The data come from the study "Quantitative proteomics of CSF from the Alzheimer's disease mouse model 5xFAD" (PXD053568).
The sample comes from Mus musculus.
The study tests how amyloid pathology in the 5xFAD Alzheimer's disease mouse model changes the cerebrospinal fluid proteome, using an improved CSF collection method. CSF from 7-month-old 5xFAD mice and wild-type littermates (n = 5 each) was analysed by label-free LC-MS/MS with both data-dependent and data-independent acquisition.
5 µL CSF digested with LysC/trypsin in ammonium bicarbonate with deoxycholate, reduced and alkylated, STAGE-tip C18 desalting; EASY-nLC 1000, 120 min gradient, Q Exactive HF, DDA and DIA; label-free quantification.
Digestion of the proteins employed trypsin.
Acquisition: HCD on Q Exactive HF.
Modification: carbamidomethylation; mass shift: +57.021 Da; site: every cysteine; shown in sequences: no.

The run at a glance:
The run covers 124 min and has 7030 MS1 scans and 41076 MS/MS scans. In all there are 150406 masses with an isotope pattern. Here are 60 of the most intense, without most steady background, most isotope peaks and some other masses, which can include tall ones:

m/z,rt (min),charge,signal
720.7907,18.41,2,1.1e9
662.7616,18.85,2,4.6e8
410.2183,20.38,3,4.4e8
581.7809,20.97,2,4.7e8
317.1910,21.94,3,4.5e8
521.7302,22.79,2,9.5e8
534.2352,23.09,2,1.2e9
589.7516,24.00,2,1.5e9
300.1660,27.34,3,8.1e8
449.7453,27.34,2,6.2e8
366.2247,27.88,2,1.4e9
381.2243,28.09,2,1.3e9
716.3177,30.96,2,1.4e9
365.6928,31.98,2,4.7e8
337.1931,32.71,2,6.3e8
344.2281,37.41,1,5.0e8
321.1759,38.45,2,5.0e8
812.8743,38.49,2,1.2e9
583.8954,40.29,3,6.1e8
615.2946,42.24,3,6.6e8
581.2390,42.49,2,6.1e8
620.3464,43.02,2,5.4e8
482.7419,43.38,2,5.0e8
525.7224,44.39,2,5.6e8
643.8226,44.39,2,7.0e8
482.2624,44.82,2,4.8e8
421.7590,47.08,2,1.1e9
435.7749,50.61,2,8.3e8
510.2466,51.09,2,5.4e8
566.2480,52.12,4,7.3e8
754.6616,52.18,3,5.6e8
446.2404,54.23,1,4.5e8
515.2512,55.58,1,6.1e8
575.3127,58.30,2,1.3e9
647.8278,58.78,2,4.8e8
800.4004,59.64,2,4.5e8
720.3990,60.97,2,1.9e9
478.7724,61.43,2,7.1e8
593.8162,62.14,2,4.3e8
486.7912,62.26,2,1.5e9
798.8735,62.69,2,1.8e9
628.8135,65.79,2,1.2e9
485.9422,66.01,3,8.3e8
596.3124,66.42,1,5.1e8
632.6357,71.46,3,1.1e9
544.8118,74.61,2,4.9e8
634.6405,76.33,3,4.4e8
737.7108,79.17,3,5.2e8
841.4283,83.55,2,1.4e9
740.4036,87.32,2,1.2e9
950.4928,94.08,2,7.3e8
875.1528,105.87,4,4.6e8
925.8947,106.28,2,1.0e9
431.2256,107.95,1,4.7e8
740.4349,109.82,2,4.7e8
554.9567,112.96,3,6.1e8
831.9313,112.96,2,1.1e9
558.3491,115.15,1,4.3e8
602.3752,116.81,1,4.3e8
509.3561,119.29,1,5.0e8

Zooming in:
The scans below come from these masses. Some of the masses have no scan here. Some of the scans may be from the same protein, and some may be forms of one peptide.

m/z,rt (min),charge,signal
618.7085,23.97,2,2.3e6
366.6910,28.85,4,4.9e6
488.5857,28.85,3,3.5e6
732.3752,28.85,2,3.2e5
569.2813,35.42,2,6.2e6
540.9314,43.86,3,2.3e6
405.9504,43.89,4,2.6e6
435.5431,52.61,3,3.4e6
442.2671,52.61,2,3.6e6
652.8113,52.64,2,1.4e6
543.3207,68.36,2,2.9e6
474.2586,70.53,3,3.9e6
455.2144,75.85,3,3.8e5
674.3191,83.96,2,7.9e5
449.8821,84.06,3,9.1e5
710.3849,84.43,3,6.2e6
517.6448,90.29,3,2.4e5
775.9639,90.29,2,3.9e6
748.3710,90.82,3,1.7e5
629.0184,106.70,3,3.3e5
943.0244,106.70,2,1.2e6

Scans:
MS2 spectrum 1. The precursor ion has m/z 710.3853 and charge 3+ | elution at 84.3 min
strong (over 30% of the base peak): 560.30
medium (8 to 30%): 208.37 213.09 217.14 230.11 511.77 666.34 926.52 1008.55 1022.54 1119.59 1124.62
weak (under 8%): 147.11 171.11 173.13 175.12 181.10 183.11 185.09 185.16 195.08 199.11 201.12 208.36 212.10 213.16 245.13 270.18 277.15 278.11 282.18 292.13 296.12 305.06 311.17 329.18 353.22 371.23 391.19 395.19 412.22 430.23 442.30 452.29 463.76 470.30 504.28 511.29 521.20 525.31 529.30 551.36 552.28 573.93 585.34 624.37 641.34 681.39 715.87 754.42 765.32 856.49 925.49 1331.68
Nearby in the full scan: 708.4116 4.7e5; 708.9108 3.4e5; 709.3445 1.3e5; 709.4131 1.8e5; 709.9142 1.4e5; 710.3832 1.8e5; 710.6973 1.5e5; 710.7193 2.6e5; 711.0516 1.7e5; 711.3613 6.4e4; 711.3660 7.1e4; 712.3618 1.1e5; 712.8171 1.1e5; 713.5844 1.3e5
What each peak is:
mz,ion
175.12,y1 +R
391.19,y3 +SE
504.28,y4 +L
641.34,y5 +H
754.42,y6 +L
925.49,y8 +GN
1022.54,y9 +P
511.77,y9++
1119.59,y10 +P
560.30,y10++
1331.68,y12 +PD
666.34,y12++
715.87,y13++ +V
230.11,b2 +TQ
329.18,b3 +V
430.23,b4 +T
529.30,b5 +V
212.10,b2-H2O
213.09,b2-NH3
311.17,b3-H2O
412.22,b4-H2O
511.29,b5-H2O
624.37,b6-H2O
681.39,b7-H2O
171.11,int(LG)
173.13,int(VT-CO)
183.11,int(VT-H2O)
185.16,int(VL-CO)
201.12,int(VT)
213.16,int(VL)
270.18,int(VLG)
371.23,int(TVLG)
Top hit: TQVTVLGVPDPPGNLHLSER, probability 99%

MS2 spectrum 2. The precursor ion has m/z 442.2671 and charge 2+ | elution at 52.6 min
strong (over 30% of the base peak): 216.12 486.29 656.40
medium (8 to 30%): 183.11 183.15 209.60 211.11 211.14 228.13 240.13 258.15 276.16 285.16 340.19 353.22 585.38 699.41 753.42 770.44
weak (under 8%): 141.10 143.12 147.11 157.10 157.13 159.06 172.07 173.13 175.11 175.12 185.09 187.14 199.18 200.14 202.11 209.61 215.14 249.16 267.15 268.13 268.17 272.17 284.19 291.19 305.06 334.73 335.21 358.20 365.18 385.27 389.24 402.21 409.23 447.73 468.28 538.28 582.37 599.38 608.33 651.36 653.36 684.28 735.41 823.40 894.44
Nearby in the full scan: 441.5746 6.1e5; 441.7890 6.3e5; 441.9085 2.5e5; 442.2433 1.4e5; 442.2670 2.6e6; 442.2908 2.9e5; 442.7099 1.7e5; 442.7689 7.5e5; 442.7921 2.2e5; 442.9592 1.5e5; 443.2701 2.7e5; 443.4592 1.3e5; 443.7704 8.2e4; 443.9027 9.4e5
What each peak is:
mz,ion
147.11,y1 +K
276.16,y2 +E
389.24,y3 +I
486.29,y4 +P
599.38,y5 +L
656.40,y6 +G
770.44,y7 +N
228.13,b2 +LN
285.16,b3 +G
258.15,y2-H2O
468.28,y4-H2O
753.42,y7-NH3
211.11,b2-NH3
267.15,b3-H2O
268.13,b3-NH3
200.14,a2
172.07,int(NG)
183.15,int(LP-CO)
211.14,int(LP)
268.17,int(GLP)
340.19,int(PIE)
Top hit: LNGLPIEK, probability 99%

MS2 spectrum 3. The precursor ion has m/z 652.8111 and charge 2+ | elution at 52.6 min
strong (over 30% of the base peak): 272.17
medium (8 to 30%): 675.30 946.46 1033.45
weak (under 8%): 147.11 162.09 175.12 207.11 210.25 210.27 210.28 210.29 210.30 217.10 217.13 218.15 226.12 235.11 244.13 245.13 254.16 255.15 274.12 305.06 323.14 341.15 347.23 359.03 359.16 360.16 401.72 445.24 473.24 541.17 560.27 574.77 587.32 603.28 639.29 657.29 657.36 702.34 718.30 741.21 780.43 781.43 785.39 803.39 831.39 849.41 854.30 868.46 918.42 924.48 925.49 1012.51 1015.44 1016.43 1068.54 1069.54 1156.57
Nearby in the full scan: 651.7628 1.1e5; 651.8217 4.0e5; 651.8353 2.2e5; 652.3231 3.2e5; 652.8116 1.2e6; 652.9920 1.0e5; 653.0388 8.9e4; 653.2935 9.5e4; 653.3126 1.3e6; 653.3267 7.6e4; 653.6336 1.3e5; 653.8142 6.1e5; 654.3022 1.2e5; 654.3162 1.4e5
What each peak is:
mz,ion
175.12,y1 +R
272.17,y2 +P
587.32,y5 +LSD
702.34,y6 +D
849.41,y7 +F
946.46,y8 +P
359.16,b3 +DDK
603.28,b5 +PF
718.30,b6 +D
831.39,b7 +L
918.42,b8 +S
1033.45,b9 +D
254.16,y2-H2O
255.15,y2-NH3
341.15,b3-H2O
1015.44,b9-H2O
1016.43,b9-NH3
803.39,a7
217.13,int(PF-CO)
244.13,int(DK)
245.13,int(PF)
360.16,int(PFD)
473.24,int(PFDL)
560.27,int(PFDLS)
675.30,int(PFDLSD)
Top hit: DDKPFDLSDPR, probability 98%

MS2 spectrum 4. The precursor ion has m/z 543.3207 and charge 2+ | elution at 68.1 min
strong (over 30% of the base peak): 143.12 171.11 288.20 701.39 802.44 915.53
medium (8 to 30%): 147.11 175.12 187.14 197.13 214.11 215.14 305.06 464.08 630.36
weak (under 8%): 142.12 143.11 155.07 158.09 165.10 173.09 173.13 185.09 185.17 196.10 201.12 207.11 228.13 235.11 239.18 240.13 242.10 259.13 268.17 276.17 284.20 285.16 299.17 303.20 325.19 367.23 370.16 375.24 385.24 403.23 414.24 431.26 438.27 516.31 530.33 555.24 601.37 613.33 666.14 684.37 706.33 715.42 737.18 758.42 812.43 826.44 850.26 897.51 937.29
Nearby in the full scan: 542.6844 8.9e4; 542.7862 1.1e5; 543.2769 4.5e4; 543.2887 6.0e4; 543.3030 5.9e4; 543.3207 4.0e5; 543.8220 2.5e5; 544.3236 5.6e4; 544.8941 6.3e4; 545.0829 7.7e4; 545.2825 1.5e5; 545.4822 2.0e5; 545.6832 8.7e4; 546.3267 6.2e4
What each peak is:
mz,ion
175.12,y1 +R
288.20,y2 +I
403.23,y3 +D
516.31,y4 +L
630.36,y5 +N
701.39,y6 +A
802.44,y7 +T
915.53,y8 +I
171.11,b2 +AV
284.20,b3 +I
385.24,b4 +T
158.09,y1-NH3
613.33,y5-NH3
684.37,y6-NH3
897.51,y8-H2O
367.23,b4-H2O
438.27,b5-H2O
143.12,a2
173.09,int(TA)
187.14,int(IT-CO)
197.13,int(IT-H2O)
215.14,int(IT)
228.13,int(NL)
299.17,int(ANL)
Top hit: AVITANLDIR, probability 99%

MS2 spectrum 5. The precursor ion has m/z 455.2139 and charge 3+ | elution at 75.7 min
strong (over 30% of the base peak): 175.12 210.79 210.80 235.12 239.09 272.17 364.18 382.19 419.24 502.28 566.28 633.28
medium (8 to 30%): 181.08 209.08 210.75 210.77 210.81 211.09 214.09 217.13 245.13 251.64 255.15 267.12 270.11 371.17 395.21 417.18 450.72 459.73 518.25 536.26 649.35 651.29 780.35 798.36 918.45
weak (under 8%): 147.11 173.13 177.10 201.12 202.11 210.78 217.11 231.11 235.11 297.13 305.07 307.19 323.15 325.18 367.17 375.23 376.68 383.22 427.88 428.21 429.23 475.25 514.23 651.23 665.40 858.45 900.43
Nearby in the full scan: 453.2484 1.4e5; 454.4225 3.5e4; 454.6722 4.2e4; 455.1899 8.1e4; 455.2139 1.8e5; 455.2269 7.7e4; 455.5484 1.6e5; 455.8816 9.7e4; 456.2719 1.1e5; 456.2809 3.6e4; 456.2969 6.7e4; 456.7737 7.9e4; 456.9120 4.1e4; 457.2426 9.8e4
What each peak is:
mz,ion
175.12,y1 +R
272.17,y2 +P
419.24,y3 +F
566.28,y4 +M[+15.9949]
235.12,b2 +HP
382.19,b3 +F
536.26,b5 +PG
651.29,b6 +D
798.36,b7 +F
255.15,y2-NH3
502.28,y4-CH4SO
649.35,y5-CH4SO
918.45,y8-CH4SO
217.11,b2-H2O
364.18,b3-H2O
518.25,b5-H2O
633.28,b6-H2O
780.35,b7-H2O
217.13,int(PF-CO)
245.13,int(PF)
270.11,int(PGD)
417.18,int(FPGD)
514.23,int(PFPGD)
Top hit: HPFPGDFM[+15.9949]FPR, probability 99%

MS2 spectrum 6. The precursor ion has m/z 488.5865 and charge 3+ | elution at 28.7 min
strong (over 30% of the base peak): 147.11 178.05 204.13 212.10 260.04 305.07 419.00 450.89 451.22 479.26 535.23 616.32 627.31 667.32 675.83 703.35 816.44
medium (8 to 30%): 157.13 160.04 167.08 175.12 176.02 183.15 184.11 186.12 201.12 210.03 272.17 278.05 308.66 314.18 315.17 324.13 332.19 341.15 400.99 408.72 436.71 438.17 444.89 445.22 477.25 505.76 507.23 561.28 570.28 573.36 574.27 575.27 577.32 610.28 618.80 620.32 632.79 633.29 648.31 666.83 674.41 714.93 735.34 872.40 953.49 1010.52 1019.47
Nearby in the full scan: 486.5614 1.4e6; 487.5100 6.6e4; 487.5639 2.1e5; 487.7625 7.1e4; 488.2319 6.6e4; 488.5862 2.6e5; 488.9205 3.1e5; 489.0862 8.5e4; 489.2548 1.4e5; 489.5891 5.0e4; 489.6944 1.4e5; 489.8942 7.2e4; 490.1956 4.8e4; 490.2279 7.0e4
What each peak is:
mz,ion
147.11,y1 +K
204.13,y2 +G
332.19,y3 +Q
479.26,y4 +F
616.32,y5 +H
308.66,y5++
703.35,y6 +S
816.44,y7 +I
408.72,y7++
953.49,y8 +H
477.25,y8++
1010.52,y9 +G
505.76,y9++
570.28,y10++ +E
627.31,y11++ +N
675.83,y12++ +P
450.89,y12+++
648.31,b6
186.12,y2-H2O
314.18,y3-H2O
315.17,y3-NH3
561.28,y10-H2O++
618.80,y11-NH3++
666.83,y12-H2O++
667.32,y12-NH3++
183.15,a2
620.32,a6
184.11,int(PN-CO)
201.12,int(IS)
212.10,int(PN)
324.13,int(EGH)
341.15,int(PNE)
438.17,int(NEGH)
535.23,int(PNEGH)
451.22,y12+++ M+1
Top hit: IPNEGHISHFQGK, probability 99%

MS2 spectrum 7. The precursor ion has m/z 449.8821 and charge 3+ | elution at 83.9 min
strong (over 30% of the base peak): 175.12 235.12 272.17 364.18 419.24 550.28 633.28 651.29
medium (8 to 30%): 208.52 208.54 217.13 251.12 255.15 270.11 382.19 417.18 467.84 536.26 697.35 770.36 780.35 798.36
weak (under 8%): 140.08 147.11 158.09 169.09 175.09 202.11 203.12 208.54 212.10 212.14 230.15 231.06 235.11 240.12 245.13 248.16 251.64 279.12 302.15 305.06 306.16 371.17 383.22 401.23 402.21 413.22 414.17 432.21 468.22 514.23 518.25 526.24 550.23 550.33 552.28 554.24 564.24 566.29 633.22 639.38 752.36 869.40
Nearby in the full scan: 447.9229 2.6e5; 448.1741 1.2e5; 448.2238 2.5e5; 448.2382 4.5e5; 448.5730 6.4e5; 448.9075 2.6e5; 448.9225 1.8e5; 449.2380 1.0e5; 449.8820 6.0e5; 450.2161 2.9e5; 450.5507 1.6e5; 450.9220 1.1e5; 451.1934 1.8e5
Relative to scan 5, this peptide measures about 16.00 Da lighter. The peaks in common include that scan's b2, b3, b5, b6, b7, y1, y2 and y3. Moved by the same mass: that scan's y4 to 550.28.
What each peak is:
mz,ion
175.12,y1 +R
272.17,y2 +P
419.24,y3 +F
550.28,y4 +M
697.35,y5 +F
869.40,y7 +GD
235.12,b2 +HP
382.19,b3 +F
240.12,b4++ +P
536.26,b5 +G
651.29,b6 +D
798.36,b7 +F
158.09,y1-NH3
255.15,y2-NH3
401.23,y3-H2O
402.21,y3-NH3
364.18,b3-H2O
518.25,b5-H2O
633.28,b6-H2O
780.35,b7-H2O
770.36,a7
217.13,int(PF-CO)
245.13,int(PF)
251.12,int(FM-CO)
270.11,int(PGD)
279.12,int(FM)
302.15,int(FPG)
417.18,int(FPGD)
514.23,int(PFPGD)
Top hit: HPFPGDFMFPR, probability 99%

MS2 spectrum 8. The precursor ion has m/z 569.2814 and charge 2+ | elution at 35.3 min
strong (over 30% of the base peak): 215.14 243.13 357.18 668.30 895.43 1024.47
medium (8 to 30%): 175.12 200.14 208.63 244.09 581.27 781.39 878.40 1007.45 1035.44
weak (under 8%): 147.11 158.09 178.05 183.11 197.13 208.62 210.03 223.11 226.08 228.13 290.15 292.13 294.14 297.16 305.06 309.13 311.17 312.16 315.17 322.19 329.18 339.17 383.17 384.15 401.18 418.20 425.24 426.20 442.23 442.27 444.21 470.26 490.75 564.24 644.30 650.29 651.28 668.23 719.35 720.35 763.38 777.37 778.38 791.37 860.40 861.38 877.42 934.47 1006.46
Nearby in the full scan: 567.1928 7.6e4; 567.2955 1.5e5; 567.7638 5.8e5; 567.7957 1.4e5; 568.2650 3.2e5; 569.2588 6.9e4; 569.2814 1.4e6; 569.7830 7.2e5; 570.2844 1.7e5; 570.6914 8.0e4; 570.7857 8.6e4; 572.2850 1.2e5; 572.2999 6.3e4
What each peak is:
mz,ion
175.12,y1 +R
290.15,y2 +D
418.20,y3 +Q
581.27,y4 +Y
668.30,y5 +S
781.39,y6 +I
895.43,y7 +N
1024.47,y8 +E
243.13,b2 +IE
357.18,b3 +N
470.26,b4 +I
158.09,y1-NH3
401.18,y3-NH3
564.24,y4-NH3
650.29,y5-H2O
651.28,y5-NH3
763.38,y6-H2O
877.42,y7-H2O
878.40,y7-NH3
1006.46,y8-H2O
1007.45,y8-NH3
339.17,b3-H2O
215.14,a2
329.18,a3
442.27,a4
200.14,int(NI-CO)
226.08,int(EN-H2O)
228.13,int(NI)
244.09,int(EN)
292.13,int(YQ)
297.16,int(NIS-H2O)
315.17,int(NIS)
444.21,int(ENIS)
Top hit: IENISYQDR, probability 99%

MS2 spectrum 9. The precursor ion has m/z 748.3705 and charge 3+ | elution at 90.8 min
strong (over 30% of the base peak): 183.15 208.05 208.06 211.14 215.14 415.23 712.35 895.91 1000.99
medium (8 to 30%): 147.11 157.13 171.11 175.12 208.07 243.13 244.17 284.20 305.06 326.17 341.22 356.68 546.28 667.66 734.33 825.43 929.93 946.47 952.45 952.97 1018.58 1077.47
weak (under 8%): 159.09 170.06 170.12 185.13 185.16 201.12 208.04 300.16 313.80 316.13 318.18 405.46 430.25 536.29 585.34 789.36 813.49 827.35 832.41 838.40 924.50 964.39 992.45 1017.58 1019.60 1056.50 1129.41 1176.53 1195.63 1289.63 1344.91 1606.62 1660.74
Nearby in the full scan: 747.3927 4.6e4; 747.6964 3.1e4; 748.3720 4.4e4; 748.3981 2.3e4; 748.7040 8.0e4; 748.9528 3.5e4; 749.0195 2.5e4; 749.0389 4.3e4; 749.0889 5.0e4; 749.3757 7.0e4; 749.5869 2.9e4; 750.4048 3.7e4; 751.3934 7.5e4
What each peak is:
mz,ion
147.11,y1 +K
244.17,y2 +P
341.22,y3 +P
171.11,y3++
712.35,y6 +PCN
356.68,y6++
825.43,y7 +L
924.50,y8 +V
838.40,y15++
895.91,y16++ +D
952.45,y17++ +I
1000.99,y18++ +P
667.66,y18+++
243.13,b2 +IE
1056.50,y19-H2O++
215.14,a2
326.17,int(PID)
Top hit: IEPIDVEEGDSIVLPCNPPK with a sodium ion in place of a proton (+21.982 Da); the site is not settled, probability 90%

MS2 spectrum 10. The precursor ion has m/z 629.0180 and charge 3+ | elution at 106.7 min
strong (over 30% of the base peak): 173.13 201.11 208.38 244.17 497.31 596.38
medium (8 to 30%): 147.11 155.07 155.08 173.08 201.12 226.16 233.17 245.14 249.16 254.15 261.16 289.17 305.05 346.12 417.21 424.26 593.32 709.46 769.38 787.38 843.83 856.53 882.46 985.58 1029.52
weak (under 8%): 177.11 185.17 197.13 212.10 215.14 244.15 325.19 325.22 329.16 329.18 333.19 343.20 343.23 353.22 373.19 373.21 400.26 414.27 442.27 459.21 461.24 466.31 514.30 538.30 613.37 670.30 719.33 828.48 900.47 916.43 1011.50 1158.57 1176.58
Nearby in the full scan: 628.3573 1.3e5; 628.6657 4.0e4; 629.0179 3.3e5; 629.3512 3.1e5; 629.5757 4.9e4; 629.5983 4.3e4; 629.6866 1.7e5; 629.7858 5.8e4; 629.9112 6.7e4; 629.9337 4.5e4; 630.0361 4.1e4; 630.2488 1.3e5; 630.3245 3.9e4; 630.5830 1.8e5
What each peak is:
mz,ion
147.11,y1 +K
244.17,y2 +P
343.23,y3 +V
400.26,y4 +G
497.31,y5 +P
249.16,y5++
596.38,y6 +V
709.46,y7 +I
856.53,y8 +F
985.58,y9 +E
343.20,b4
442.27,b5 +V
787.38,b8 +SEE
900.47,b9 +I
1029.52,b10 +E
1176.58,b11 +F
226.16,y2-H2O
325.22,y3-H2O
254.15,b3-H2O
325.19,b4-H2O
424.26,b5-H2O
769.38,b8-H2O
882.46,b9-H2O
1011.50,b10-H2O
1158.57,b11-H2O
414.27,a5
155.08,int(PG)
197.13,int(VP)
233.17,int(FI-CO)
261.16,int(FI)
329.18,int(GTAV)
346.12,int(SEE)
353.22,int(VPGV)
459.21,int(SEEI)
Top hit: LGTAVSEEIEFIVPGVPK, probability 99%

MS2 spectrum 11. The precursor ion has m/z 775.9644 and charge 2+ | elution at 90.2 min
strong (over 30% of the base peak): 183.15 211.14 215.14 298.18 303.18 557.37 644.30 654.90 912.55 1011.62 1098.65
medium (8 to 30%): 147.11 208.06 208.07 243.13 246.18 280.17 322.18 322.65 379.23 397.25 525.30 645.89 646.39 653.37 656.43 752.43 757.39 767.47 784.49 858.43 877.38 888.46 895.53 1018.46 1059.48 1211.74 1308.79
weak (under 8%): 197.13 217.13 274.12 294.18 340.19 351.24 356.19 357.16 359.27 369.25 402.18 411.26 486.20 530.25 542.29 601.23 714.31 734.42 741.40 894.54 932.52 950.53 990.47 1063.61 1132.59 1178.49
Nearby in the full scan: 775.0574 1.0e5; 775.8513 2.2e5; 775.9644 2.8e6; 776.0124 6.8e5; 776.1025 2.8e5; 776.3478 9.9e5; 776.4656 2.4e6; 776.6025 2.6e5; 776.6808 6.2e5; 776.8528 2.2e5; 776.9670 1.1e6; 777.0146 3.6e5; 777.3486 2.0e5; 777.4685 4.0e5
What each peak is:
mz,ion
147.11,y1 +K
246.18,y2 +V
359.27,y3 +I
557.37,y5 +PT
656.43,y6 +V
784.49,y7 +Q
912.55,y8 +Q
1011.62,y9 +V
1098.65,y10 +S
1211.74,y11 +L
1308.79,y12 +P
654.90,y12++
243.13,b2 +EI
340.19,b3 +P
767.47,y7-NH3
894.54,y8-H2O
895.53,y8-NH3
645.89,y12-H2O++
646.39,y12-NH3++
322.18,b3-H2O
215.14,a2
183.15,int(IP-CO)
197.13,int(VP)
211.14,int(IP)
280.17,int(PLS-H2O)
298.18,int(PLS)
356.19,int(VQQ)
397.25,int(PLSV)
411.26,int(IPLS)
525.30,int(PLSVQ)
653.37,int(PLSVQQ)
Top hit: EIPLSVQQVPTIVK, probability 99%

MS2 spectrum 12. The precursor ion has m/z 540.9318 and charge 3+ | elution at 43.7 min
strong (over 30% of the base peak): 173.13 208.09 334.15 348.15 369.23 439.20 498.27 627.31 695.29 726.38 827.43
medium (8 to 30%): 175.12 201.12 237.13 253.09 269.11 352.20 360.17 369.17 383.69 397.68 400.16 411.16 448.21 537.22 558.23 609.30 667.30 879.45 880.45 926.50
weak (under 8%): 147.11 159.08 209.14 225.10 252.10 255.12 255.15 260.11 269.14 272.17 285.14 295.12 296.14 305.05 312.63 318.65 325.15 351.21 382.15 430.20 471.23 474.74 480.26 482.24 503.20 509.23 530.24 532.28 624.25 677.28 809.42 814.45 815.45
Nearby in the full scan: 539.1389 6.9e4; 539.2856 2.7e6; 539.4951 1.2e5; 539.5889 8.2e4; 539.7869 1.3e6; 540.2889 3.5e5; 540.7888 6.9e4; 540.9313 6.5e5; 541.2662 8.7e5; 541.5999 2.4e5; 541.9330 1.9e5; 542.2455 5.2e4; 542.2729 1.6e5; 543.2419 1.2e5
What each peak is:
mz,ion
175.12,y1 +R
272.17,y2 +P
369.23,y3 +P
498.27,y4 +E
627.31,y5 +E
726.38,y6 +V
827.43,y7 +T
926.50,y8 +V
532.28,y9++ +H
159.08,b2 +AS
296.14,b3 +H
411.16,b4 +D
558.23,b5 +F
695.29,b6 +H
348.15,b6++
397.68,b7++ +V
448.21,b8++ +T
255.15,y2-NH3
351.21,y3-H2O
352.20,y3-NH3
480.26,y4-H2O
609.30,y5-H2O
809.42,y7-H2O
677.28,b6-H2O
439.20,b8-H2O++
530.24,a5
667.30,a6
173.13,int(VT-CO)
201.12,int(VT)
209.14,int(HV-CO)
225.10,int(SH)
237.13,int(HV)
253.09,int(HD)
285.14,int(FH)
400.16,int(HDF)
537.22,int(HDFH)
Top hit: ASHDFHVTVEEPPR, probability 99%

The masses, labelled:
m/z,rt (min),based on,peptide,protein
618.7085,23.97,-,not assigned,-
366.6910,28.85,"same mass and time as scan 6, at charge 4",IPNEGHISHFQGK,Chl1
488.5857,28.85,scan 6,IPNEGHISHFQGK,Chl1
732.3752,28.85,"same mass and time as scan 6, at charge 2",IPNEGHISHFQGK,Chl1
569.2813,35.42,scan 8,IENISYQDR,Chl1
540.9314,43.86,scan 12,ASHDFHVTVEEPPR,Chl1
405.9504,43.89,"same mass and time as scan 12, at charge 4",ASHDFHVTVEEPPR,Chl1
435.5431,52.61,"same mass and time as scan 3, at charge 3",DDKPFDLSDPR,Chl1
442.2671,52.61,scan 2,LNGLPIEK,Chl1
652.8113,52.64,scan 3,DDKPFDLSDPR,Chl1
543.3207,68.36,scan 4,AVITANLDIR,Chl1
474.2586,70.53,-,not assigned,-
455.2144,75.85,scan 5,HPFPGDFM[+15.9949]FPR,Chl1
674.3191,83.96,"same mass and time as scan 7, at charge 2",HPFPGDFMFPR,Chl1
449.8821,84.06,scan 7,HPFPGDFMFPR,Chl1
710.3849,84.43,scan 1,TQVTVLGVPDPPGNLHLSER,Chl1
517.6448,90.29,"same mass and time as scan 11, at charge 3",EIPLSVQQVPTIVK,Chl1
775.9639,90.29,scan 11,EIPLSVQQVPTIVK,Chl1
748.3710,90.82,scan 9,"IEPIDVEEGDSIVLPCNPPK and a sodium ion in place of a proton (+21.982 Da), position not fixed by the fragments",Chl1
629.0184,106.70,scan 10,LGTAVSEEIEFIVPGVPK,Chl1
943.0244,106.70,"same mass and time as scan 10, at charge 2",LGTAVSEEIEFIVPGVPK,Chl1

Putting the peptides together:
- Scans 1, 2, 3, 4, 5, 6, 7, 8, 9, 10, 11 and 12: 11 peptides of Neural cell adhesion molecule L1-like protein (Chl1, P70232). These scans cover residues 26-39, 72-82, 94-106, 115-132, 138-157, 297-305, 319-332, 366-384, 503-512 and 604-623 of its 1209 residues.